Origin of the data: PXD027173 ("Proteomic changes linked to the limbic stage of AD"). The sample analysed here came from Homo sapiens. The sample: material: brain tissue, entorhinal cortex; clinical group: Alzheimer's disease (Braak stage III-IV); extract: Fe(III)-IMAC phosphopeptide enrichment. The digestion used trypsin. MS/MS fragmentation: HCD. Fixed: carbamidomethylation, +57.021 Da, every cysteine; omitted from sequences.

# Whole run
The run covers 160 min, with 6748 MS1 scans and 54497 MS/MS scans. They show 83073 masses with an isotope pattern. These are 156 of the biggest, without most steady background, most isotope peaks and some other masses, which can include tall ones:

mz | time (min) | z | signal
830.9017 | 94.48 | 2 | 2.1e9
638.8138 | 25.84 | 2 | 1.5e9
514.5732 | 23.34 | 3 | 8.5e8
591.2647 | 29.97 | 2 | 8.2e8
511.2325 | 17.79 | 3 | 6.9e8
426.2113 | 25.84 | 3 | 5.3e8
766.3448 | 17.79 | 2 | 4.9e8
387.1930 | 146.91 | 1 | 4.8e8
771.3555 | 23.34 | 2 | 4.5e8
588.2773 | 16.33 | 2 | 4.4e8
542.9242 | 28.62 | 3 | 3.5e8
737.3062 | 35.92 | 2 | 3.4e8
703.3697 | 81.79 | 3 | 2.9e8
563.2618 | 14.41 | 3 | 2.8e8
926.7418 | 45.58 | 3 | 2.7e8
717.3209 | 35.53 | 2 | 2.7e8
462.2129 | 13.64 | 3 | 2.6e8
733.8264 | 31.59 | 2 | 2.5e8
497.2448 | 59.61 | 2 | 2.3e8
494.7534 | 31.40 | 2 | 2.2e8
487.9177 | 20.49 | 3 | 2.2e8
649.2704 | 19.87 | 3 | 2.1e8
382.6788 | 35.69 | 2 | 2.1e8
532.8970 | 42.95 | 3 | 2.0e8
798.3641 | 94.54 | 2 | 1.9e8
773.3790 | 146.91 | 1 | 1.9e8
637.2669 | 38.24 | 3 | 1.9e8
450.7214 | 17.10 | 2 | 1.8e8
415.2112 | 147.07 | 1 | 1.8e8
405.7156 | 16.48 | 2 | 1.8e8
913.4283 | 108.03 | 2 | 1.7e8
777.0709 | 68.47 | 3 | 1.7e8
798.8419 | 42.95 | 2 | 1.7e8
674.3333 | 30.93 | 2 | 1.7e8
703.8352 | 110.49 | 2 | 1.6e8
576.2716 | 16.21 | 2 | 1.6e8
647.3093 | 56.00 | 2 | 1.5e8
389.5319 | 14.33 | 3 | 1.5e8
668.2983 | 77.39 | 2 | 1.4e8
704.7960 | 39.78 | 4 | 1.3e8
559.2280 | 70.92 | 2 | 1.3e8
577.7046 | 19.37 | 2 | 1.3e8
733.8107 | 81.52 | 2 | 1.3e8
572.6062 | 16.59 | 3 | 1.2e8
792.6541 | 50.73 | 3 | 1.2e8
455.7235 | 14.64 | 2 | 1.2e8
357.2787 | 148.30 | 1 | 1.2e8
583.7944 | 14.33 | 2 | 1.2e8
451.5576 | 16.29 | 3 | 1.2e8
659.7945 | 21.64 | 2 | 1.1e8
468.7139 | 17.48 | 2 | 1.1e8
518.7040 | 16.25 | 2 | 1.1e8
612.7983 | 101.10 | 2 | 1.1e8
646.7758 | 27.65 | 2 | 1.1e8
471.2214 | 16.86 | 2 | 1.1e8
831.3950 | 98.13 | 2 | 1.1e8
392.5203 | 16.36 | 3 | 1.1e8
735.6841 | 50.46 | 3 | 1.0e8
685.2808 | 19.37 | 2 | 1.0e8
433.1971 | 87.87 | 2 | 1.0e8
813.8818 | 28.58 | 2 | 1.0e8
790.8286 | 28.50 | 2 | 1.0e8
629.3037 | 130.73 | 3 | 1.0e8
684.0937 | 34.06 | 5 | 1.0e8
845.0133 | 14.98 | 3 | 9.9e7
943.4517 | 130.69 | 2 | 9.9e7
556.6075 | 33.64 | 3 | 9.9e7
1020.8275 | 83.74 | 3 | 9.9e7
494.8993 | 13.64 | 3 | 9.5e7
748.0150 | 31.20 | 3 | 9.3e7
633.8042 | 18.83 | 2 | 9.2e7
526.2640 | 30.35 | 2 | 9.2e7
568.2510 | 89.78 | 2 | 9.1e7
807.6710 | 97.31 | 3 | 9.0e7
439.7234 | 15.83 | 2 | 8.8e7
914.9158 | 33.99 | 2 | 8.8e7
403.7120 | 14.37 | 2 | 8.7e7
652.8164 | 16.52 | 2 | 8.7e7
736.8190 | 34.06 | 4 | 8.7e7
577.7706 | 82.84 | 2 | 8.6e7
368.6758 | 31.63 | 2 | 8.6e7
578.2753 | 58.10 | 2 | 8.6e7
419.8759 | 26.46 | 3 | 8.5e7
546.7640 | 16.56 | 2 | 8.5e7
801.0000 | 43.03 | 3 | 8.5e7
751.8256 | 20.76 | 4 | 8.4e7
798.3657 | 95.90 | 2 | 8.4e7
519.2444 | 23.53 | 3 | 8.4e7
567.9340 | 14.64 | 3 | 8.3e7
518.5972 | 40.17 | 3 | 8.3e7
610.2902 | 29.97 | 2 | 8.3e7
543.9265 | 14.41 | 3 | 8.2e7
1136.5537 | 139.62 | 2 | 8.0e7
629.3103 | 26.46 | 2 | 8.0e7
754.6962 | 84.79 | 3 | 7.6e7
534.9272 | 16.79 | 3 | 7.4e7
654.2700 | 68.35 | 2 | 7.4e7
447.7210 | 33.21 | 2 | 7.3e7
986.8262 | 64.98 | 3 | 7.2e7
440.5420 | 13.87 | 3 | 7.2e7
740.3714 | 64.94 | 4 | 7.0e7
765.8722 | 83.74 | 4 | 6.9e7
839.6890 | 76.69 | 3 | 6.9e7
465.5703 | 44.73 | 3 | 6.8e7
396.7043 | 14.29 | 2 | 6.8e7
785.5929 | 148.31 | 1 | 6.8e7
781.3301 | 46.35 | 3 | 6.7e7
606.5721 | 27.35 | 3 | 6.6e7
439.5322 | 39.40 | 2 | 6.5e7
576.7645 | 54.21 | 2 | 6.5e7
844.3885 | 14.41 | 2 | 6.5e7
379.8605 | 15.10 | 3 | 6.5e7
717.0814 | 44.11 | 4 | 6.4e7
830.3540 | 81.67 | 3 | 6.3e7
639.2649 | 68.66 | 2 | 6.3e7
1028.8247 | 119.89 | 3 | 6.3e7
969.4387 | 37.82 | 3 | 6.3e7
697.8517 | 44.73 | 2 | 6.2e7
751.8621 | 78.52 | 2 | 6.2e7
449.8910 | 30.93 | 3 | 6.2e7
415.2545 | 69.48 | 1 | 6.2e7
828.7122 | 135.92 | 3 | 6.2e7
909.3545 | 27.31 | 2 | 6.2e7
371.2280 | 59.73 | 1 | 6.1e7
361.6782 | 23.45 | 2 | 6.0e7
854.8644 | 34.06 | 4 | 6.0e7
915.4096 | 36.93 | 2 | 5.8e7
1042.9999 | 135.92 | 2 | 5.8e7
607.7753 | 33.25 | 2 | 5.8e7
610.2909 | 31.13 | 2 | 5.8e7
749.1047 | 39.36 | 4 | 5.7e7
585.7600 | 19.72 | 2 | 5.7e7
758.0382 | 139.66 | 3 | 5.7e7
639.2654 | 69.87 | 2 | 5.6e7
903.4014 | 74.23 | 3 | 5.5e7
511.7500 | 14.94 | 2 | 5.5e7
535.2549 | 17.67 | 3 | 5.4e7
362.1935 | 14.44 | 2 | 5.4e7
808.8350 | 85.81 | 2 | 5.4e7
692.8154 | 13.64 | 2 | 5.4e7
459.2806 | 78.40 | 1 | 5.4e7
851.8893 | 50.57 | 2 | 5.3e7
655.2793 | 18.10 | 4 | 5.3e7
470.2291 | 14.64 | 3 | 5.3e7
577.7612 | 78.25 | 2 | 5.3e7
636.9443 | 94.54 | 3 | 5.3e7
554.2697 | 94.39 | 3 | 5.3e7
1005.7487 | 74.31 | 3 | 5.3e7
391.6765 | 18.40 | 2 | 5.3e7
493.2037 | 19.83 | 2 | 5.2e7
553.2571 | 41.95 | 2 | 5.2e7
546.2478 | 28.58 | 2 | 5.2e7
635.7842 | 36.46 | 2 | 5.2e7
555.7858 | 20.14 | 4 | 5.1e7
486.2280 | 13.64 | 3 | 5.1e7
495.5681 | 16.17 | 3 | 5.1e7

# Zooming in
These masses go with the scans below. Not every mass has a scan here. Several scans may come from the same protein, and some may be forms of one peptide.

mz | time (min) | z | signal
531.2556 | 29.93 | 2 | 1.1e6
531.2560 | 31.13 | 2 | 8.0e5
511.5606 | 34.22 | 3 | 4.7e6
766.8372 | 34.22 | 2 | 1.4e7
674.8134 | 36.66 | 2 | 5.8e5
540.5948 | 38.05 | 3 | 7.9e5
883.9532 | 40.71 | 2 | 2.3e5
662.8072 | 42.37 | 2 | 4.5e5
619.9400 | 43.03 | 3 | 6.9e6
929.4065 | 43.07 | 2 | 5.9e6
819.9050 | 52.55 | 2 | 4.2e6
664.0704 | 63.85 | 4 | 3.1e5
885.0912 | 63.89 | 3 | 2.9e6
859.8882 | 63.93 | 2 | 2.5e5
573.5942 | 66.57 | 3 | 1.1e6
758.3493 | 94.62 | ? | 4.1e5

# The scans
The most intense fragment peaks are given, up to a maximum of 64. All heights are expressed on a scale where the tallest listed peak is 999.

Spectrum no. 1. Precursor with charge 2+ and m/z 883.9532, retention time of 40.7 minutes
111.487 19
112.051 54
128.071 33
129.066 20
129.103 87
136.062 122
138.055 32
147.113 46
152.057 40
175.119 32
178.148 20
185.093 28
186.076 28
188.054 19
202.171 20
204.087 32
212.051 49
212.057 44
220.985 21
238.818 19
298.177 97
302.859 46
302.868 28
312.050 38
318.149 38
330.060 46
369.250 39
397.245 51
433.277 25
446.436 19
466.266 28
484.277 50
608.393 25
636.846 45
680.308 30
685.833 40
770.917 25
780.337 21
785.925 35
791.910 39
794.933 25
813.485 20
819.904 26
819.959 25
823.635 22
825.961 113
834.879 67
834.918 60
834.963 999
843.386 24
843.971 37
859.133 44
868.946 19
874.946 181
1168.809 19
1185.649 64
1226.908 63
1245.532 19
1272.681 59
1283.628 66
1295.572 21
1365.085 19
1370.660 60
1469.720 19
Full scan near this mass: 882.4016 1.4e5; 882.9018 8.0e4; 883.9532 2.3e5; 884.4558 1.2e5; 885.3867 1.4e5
Assigned peaks: 129.103 y1-18; 147.113 y1; 185.093 b2; 298.177 b3; 369.250 a4; 397.245 b4; 433.277 y4; 466.266 b5-18; 484.277 b5; 636.846 y12-98^2; 685.833 y12^2; 791.910 y14^2; 834.963 precursor-98^2; 874.946 precursor-18^2; 1185.649 y11-98; 1272.681 y12-98; 1283.628 y11; 1370.660 y12; 1469.720 y13
Ranking:
1. SPLVSPSKS[Phospho]LEEGTKK (confidence 0.65)
2. SPLVSPS[Phospho]KSLEEGTKK (confidence 0.25)
Source protein: Beta-adducin (ADD2, P35612)

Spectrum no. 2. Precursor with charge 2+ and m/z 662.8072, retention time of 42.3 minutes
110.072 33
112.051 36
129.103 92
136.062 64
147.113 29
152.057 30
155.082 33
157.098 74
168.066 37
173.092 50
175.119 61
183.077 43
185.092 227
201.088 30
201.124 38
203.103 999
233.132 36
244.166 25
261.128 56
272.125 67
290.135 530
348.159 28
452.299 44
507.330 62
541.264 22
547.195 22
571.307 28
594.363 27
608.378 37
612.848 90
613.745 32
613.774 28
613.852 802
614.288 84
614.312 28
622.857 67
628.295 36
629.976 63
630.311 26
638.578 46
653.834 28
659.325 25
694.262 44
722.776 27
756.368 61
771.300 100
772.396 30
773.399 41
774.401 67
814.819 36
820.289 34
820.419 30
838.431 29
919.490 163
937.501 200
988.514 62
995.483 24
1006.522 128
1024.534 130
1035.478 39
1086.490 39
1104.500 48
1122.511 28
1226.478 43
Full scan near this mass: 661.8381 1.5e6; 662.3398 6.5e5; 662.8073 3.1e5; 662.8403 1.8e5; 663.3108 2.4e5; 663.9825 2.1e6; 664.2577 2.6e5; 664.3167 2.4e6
Assigned peaks: 173.092 a2; 183.077 b2-18; 185.092 y2-18; 201.088 b2; 203.103 y2; 272.125 y3-18; 290.135 y3; 541.264 b5-18; 628.295 b6-98; 838.431 b8-98; 937.501 b9-98; 995.483 y9; 1024.534 b10-98; 1035.478 b9; 1104.500 b10-18; 1122.511 b10
Ranking:
1. EAETKS[Phospho]PLVSPS (confidence 0.90)
2. EAET[Phospho]KSPLVSPS (confidence 0.10)
Source protein: Beta-adducin (ADD2, P35612)

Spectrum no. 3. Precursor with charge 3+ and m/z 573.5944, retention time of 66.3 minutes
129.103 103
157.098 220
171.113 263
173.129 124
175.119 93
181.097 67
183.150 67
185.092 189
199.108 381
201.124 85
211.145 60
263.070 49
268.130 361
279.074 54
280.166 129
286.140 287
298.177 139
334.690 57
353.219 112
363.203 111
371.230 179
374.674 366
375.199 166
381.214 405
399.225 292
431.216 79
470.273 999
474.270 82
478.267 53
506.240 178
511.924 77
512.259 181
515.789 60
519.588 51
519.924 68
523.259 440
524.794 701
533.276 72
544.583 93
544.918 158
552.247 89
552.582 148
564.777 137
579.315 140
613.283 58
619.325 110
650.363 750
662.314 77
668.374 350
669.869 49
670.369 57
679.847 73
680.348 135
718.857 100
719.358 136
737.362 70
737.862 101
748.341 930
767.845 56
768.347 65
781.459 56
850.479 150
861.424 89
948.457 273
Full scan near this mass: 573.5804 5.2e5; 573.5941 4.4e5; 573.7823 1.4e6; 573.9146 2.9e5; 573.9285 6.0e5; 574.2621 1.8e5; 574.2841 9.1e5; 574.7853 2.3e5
Assigned peaks: 129.103 y1-18; 157.098 a2; 185.092 b2; 280.166 b3-18; 298.177 b3; 544.583 y14^3; 544.918 y14^3 13C; 650.363 b7-18; 662.314 y12-98^2; 668.374 b7; 718.857 y13-98^2; 719.358 y13-98^2 13C; 767.845 y13^2; 768.347 y13^2 13C
Ranking:
1. SPLVSPSKS[Phospho]LEEGT[Phospho]K (confidence 0.30)
2. SPLVSPS[Phospho]KSLEEGT[Phospho]K (confidence 0.05)
3. SPLVSPS[Phospho]KS[Phospho]LEEGTK (confidence 0.05)
4. SPLVS[Phospho]PSKS[Phospho]LEEGTK (confidence 0.05)
Source protein: Beta-adducin (ADD2, P35612), if the peptide is right

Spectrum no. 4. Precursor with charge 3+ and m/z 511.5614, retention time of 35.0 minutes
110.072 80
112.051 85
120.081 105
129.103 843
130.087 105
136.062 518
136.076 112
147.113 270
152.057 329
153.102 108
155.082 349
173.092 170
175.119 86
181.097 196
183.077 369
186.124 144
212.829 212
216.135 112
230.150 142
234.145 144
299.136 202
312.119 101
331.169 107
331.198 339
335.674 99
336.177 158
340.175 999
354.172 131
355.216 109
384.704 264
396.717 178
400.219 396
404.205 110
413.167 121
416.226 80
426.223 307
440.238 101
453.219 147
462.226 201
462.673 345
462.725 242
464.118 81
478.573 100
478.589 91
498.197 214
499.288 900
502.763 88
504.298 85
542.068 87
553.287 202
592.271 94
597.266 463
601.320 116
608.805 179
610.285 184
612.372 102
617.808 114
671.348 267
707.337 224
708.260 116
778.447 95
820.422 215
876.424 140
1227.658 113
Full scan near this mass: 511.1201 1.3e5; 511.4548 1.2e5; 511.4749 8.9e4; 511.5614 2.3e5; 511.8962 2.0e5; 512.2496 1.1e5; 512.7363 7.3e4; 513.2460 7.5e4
Assigned peaks: 129.103 y1-18; 130.087 y1-17; 147.113 y1; 173.092 a2; 183.077 b2-18; 216.135 y2-18; 234.145 y2; 299.136 y5^2; 312.119 b3-18; 331.198 y3; 355.216 y7-98^2; 400.219 y4-98; 404.205 y7^2; 413.167 b4-18; 498.197 y4; 499.288 y5-98; 502.763 y9-98^2; 553.287 y10-98^2; 597.266 y5; 612.372 y6-98; 617.808 y11-98^2; 708.260 b6-18; 876.424 y8-98
Ranking:
1. EAETKS[Phospho]PLVS[Phospho]PSK (confidence 0.98)
Source protein: Beta-adducin (ADD2, P35612)

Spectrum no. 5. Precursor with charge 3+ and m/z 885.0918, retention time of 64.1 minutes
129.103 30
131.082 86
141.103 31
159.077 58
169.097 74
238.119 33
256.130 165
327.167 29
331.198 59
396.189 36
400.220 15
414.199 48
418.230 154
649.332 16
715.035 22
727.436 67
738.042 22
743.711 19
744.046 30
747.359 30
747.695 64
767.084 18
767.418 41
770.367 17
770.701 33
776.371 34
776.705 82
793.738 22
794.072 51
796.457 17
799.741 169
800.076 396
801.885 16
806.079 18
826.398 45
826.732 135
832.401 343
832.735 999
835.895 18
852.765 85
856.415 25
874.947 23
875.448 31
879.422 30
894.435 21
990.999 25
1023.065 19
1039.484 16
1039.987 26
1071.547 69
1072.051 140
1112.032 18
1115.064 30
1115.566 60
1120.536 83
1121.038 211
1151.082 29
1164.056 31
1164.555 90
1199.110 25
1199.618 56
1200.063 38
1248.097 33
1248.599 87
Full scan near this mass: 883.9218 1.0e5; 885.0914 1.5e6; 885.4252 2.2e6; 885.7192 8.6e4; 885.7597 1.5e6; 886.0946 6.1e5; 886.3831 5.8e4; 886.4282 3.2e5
Assigned peaks: 129.103 y1-18; 131.082 a2; 159.077 b2; 238.119 b3-18; 256.130 b3; 327.167 b4; 331.198 y3; 396.189 b5-18; 400.220 y4-18; 414.199 b5; 418.230 y4; 727.436 y7; 796.457 y8-98; 832.401 y23^3; 832.735 y23^3 13C; 874.947 y16^2; 875.448 y16^2 13C; 879.422 precursor-17^3; 894.435 y8; 1071.547 y20-98^2; 1072.051 y20-98^2 13C; 1112.032 y20-17^2; 1115.064 y21-98^2; 1115.566 y21-98^2 13C; 1120.536 y20^2; 1121.038 y20^2 13C; 1164.056 y21^2; 1199.110 y23-98^2; 1199.618 y23-98^2 13C; 1248.097 y23^2; 1248.599 y23^2 13C
Ranking:
1. SAPASPVQS[Phospho]PAKEAETKS[Phospho]PLVSPSK (confidence 0.85)
Source protein: Beta-adducin (ADD2, P35612)

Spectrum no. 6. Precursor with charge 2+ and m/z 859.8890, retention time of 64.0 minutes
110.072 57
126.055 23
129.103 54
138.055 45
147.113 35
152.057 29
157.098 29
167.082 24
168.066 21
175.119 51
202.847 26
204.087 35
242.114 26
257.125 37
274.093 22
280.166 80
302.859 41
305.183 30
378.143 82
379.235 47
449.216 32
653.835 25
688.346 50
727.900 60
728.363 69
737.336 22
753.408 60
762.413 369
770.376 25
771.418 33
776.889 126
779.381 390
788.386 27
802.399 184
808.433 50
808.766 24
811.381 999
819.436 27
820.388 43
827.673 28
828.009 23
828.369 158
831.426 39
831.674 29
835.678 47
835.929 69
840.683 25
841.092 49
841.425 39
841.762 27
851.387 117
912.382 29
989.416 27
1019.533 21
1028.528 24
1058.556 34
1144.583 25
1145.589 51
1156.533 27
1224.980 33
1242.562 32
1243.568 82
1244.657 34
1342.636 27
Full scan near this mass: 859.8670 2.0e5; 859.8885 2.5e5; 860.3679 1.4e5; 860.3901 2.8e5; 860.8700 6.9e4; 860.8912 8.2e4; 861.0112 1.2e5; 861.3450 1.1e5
Assigned peaks: 129.103 y1-18; 147.113 y1; 167.082 b2-98; 280.166 b3-98; 305.183 y3; 378.143 b3; 379.235 b4-98; 851.387 precursor-17^2; 1144.583 y11-98; 1242.562 y11
Ranking:
1. S[Phospho]PLVSPSKS[Phospho]LEEGTK (confidence 0.35)
2. S[Phospho]PLVS[Phospho]PSKSLEEGTK (confidence 0.30)
3. S[Phospho]PLVSPS[Phospho]KSLEEGTK (confidence 0.20)
Source protein: Beta-adducin (ADD2, P35612)

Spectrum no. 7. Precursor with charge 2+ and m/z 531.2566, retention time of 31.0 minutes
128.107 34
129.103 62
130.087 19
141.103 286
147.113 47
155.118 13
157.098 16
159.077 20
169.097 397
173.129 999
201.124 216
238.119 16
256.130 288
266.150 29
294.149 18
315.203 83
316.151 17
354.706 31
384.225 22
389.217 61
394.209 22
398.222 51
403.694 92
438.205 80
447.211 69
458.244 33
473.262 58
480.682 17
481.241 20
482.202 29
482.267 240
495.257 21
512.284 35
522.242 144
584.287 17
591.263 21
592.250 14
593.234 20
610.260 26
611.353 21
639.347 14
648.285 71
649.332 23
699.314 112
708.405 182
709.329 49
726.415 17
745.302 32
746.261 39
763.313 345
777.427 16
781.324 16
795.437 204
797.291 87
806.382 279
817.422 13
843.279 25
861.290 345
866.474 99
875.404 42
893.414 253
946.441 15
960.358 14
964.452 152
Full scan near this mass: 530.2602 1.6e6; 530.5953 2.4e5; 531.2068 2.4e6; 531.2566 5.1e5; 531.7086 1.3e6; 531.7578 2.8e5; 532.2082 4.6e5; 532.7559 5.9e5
Assigned peaks: 129.103 y1-18; 130.087 y1-17; 141.103 a2; 147.113 y1; 159.077 internal AS; 169.097 b2; 201.124 y2-17; 238.119 b3-18; 256.130 b3; 315.203 y3; 354.706 y7-98^2; 384.225 y4-98; 398.222 y8-98^2; 403.694 y7^2; 438.205 y8-18^2; 447.211 y8^2; 482.202 y4; 482.267 precursor-98^2; 512.284 y5-98; 592.250 y5-18; 593.234 y5-17; 610.260 y5; 611.353 y6-98; 649.332 b7-98; 708.405 y7-98; 709.329 y6; 795.437 y8-98; 806.382 y7; 817.422 b9-98; 866.474 y9-98; 875.404 y8-18; 893.414 y8; 946.441 y9-18; 964.452 y9
Ranking:
1. PASPVQS[Phospho]PAK (confidence 0.99)
Source protein: Beta-adducin (ADD2, P35612)

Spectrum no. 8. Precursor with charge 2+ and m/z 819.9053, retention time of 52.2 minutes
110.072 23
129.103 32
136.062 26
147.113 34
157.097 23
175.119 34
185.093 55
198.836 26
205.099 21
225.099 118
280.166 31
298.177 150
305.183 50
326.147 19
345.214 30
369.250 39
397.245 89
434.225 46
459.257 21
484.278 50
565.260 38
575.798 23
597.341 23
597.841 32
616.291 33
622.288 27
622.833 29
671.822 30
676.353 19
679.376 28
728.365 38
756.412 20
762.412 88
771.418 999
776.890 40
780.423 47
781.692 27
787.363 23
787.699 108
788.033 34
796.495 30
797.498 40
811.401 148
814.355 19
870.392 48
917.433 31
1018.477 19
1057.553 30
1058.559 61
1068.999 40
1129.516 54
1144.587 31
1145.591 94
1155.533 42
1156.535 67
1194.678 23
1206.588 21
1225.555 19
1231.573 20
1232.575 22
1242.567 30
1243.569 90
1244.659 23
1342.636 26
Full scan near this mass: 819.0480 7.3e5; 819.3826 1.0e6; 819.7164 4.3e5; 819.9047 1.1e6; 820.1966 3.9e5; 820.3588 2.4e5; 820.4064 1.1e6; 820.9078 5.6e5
Assigned peaks: 129.103 y1-18; 147.113 y1; 157.097 a2; 185.093 b2; 280.166 b3-18; 298.177 b3; 305.183 y3; 369.250 a4; 397.245 b4; 434.225 y4; 484.278 b5; 676.353 y6; 1057.553 y10-98; 1144.587 y11-98; 1155.533 y10; 1242.567 y11
Ranking:
1. SPLVSPSKS[Phospho]LEEGTK (confidence 0.70)
2. SPLVSPS[Phospho]KSLEEGTK (confidence 0.25)
Source protein: Beta-adducin (ADD2, P35612)

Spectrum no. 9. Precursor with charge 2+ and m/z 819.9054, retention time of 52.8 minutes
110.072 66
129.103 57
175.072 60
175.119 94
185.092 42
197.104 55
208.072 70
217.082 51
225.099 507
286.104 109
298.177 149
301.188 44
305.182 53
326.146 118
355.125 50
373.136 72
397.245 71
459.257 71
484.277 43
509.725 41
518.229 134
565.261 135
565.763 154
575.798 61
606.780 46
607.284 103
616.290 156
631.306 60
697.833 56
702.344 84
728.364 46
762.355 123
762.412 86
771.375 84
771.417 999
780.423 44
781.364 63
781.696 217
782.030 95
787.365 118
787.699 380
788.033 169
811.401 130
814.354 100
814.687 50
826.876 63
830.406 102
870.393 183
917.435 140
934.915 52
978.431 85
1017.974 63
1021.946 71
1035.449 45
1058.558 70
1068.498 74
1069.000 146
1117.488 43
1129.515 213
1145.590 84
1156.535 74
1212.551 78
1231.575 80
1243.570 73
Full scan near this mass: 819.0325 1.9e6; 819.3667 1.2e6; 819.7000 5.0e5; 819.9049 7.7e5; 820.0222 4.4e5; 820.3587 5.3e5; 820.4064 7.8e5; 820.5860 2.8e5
Assigned peaks: 129.103 y1-18; 185.092 b2; 298.177 b3; 305.182 y3; 397.245 b4; 484.277 b5
Ranking:
1. SPLVSPSKS[Phospho]LEEGTK (confidence 0.40)
2. SPLVSPS[Phospho]KSLEEGTK (confidence 0.40)
3. SPLVS[Phospho]PSKSLEEGTK (confidence 0.05)
Source protein: Beta-adducin (ADD2, P35612)

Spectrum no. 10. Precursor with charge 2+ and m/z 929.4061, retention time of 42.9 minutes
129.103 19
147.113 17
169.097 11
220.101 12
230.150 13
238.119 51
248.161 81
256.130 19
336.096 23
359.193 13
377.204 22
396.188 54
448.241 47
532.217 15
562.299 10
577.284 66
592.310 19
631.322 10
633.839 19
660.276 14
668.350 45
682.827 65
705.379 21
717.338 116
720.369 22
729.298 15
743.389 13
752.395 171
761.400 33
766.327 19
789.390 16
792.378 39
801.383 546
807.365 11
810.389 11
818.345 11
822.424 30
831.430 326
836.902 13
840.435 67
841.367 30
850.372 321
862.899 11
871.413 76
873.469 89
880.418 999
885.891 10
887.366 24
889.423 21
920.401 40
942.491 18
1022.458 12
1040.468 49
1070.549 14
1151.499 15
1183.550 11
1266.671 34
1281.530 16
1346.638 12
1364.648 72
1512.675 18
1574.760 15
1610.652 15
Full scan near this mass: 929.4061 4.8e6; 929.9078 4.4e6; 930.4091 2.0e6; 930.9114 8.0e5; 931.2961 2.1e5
Relative to scan 5, the neutral mass is about 795.46 Da lighter. Recurring here: scan 5's b3. Shifted by that mass, divided by the ion's charge: scan 5's y21^2 to 766.327 (y13^2 here), y23^2 to 850.372 (y15^2 here).
Assigned peaks: 129.103 y1-18; 147.113 y1; 169.097 internal AP; 230.150 y2-18; 238.119 b3-18; 248.161 y2; 256.130 b3; 336.096 internal PAS[Phospho]; 359.193 y3-18; 377.204 y3; 396.188 b5-98; 448.241 y4; 532.217 internal PAS[Phospho]PV; 577.284 y5; 592.310 b7-98; 633.839 y12-98^2; 660.276 internal PAS[Phospho]PVQ; 682.827 y12^2; 705.379 y6; 717.338 y13-98^2; 720.369 b8-98; 766.327 y13^2; 801.383 y15-98^2; 807.365 b16-98^2; 818.345 b8; 836.902 y16-98^2; 841.367 y15-18^2; 850.372 y15^2; 873.469 y8; 880.418 precursor-98^2; 885.891 y16^2; 887.366 b9-98; 920.401 precursor-18^2; 942.491 y9-98; 1022.458 y9-18; 1040.468 y9; 1070.549 y10-98; 1151.499 y10-17; 1183.550 b12-98; 1266.671 y12-98; 1281.530 b12; 1346.638 y12-18; 1364.648 y12; 1512.675 b15-98; 1610.652 b15
Ranking:
1. SAPAS[Phospho]PVQS[Phospho]PAKEAETK (confidence 0.99)
Source protein: Beta-adducin (ADD2, P35612)

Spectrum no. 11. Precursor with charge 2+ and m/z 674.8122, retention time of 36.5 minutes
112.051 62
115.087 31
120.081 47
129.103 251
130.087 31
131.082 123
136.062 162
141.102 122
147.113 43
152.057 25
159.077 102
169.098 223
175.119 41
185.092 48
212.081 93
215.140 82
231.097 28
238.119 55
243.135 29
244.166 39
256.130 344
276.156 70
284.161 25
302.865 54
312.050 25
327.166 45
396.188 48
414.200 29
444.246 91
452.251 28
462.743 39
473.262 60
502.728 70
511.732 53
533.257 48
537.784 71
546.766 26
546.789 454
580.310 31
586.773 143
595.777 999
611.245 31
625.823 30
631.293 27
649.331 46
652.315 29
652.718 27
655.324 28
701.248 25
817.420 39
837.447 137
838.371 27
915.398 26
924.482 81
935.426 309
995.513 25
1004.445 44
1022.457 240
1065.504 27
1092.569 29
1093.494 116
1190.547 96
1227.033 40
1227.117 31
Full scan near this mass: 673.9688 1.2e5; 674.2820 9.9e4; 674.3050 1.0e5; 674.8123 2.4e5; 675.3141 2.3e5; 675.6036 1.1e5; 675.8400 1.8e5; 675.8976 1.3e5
Relative to scan 10, the neutral mass is about 509.19 Da lighter. Recurring here: scan 10's b3. Shifted by that mass, divided by the ion's charge: that scan's y13^2 to 511.732 (y9^2 here), y15^2 to 595.777 (y11^2 here), y16^2 to 631.293 (y12^2 here).
Assigned peaks: 131.082 a2; 141.102 internal AP-28; 159.077 b2; 169.098 internal AP; 185.092 internal SP; 238.119 b3-18; 256.130 b3; 276.156 y2; 284.161 internal SPV; 327.166 b4; 396.188 b5-18; 414.200 b5; 444.246 y4; 452.251 internal PASPV; 462.743 y9-98^2; 502.728 y9-18^2; 511.732 y9^2; 546.789 y11-98^2; 580.310 internal PASPVQ; 586.773 y11-18^2; 595.777 y11^2; 611.245 y5; 625.823 precursor-98^2; 631.293 y12^2; 837.447 y8-98; 838.371 y7; 924.482 y9-98; 935.426 y8; 995.513 y10-98; 1004.445 y9-18; 1022.457 y9; 1092.569 y11-98; 1093.494 y10; 1190.547 y11
Ranking:
1. SAPASPVQS[Phospho]PAKE (confidence 0.99)
Source protein: Beta-adducin (ADD2, P35612)

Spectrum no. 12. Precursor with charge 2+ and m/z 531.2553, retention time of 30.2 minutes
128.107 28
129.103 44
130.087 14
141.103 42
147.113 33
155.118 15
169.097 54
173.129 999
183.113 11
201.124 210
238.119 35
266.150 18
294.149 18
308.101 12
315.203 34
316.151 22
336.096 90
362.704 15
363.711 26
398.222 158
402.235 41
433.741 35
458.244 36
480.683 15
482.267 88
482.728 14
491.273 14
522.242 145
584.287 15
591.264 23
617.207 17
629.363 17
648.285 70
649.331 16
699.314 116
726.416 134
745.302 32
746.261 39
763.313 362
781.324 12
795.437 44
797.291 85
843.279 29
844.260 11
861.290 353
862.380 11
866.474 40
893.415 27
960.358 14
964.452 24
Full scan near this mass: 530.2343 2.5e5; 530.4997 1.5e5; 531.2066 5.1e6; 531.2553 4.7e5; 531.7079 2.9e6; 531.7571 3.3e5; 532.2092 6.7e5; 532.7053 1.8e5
The same precursor as scan 7. A modification may sit on another residue here, which would move the fragments between the two sites. Shared peaks include that scan's b2, y1, y3, y8 and y9.
Assigned peaks: 129.103 y1-18; 130.087 y1-17; 141.103 a2; 147.113 y1; 169.097 b2; 201.124 y2-17; 238.119 b3-98; 308.101 a3; 315.203 y3; 336.096 b3; 363.711 y7^2; 398.222 y8-98^2; 402.235 y4; 433.741 y9-98^2; 482.267 precursor-98^2; 482.728 y9^2; 629.363 y6; 649.331 b7-98; 726.416 y7; 795.437 y8-98; 866.474 y9-98; 893.415 y8; 964.452 y9
Ranking:
1. PAS[Phospho]PVQSPAK (confidence 0.99)
Source protein: Beta-adducin (ADD2, P35612)

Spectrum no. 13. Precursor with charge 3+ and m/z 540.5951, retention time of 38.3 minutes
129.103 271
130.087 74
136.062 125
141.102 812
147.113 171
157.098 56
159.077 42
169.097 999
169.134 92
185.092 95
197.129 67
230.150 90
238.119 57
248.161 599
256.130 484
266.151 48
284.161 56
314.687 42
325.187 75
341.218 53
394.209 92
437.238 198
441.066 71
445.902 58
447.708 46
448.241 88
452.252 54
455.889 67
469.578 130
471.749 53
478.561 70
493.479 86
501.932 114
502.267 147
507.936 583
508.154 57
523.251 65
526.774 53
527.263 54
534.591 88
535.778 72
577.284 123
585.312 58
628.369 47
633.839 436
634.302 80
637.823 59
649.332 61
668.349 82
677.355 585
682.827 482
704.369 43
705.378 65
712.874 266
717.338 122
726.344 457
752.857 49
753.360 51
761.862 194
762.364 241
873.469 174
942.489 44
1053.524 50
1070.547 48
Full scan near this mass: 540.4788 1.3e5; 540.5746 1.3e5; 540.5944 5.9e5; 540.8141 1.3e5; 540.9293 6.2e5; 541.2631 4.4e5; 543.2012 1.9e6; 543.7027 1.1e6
Against scan 10, the neutral mass is about 238.03 Da lighter. The peaks in common include scan 10's y1, y2, y4, y5, y6, y8 and y12^2.
Assigned peaks: 129.103 y1-18; 130.087 y1-17; 141.102 a2; 147.113 y1; 157.098 internal SP-28; 159.077 internal AS; 169.097 b2; 169.134 internal PV-28; 185.092 internal SP; 197.129 internal PV; 230.150 y2-18; 238.119 b3-18; 248.161 y2; 256.130 b3; 266.151 internal SPV-18; 284.161 internal SPV; 325.187 internal PVQ; 437.238 y8^2; 448.241 y4; 452.252 b5; 471.749 y9-98^2; 507.936 precursor-98^3; 534.591 precursor-18^3; 535.778 y10-98^2; 577.284 y5; 585.312 y11-98^2; 633.839 y12-98^2; 634.302 y11^2; 637.823 b13-98^2; 649.332 b7-98; 677.355 y13-98^2; 682.827 y12^2; 705.378 y6; 712.874 y14-98^2; 717.338 y13-18^2; 726.344 y13^2; 752.857 y14-18^2; 753.360 y14-18^2 13C; 761.862 y14^2; 762.364 y14^2 13C; 873.469 y8; 942.489 y9-98; 1070.547 y10-98
Ranking:
1. PASPVQS[Phospho]PAKEAETK (confidence 0.99)
Source protein: Beta-adducin (ADD2, P35612)

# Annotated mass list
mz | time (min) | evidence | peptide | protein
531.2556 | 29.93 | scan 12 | PAS[Phospho]PVQSPAK | ADD2
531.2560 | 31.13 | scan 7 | PASPVQS[Phospho]PAK | ADD2
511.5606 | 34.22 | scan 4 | EAETKS[Phospho]PLVS[Phospho]PSK | ADD2
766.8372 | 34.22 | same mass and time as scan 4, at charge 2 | EAETKS[Phospho]PLVS[Phospho]PSK | ADD2
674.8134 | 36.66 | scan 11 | SAPASPVQS[Phospho]PAKE | ADD2
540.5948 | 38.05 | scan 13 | PASPVQS[Phospho]PAKEAETK | ADD2
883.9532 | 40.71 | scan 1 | SPLVSPSKS[Phospho]LEEGTKK (site uncertain) | ADD2
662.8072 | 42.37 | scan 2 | EAETKS[Phospho]PLVSPS (site uncertain) | ADD2
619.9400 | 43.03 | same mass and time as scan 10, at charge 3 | SAPAS[Phospho]PVQS[Phospho]PAKEAETK | ADD2
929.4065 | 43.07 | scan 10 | SAPAS[Phospho]PVQS[Phospho]PAKEAETK | ADD2
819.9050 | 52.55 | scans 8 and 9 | SPLVSPSKS[Phospho]LEEGTK (site uncertain) | ADD2
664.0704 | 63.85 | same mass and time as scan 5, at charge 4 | SAPASPVQS[Phospho]PAKEAETKS[Phospho]PLVSPSK | ADD2
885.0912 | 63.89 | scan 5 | SAPASPVQS[Phospho]PAKEAETKS[Phospho]PLVSPSK | ADD2
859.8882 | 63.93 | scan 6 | S[Phospho]PLVSPSKS[Phospho]LEEGTK (site uncertain) | ADD2
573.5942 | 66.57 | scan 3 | SPLVSPSKS[Phospho]LEEGT[Phospho]K (only a guess) | ADD2, if the peptide is right
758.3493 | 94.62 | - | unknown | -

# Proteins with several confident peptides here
- Scans 1, 2, 4, 5, 6, 7, 8, 9, 10, 11, 12 and 13: 9 peptides of Beta-adducin (ADD2, P35612). These scans cover residues 596-628 of its 726 residues. Scan 3 may belong here too.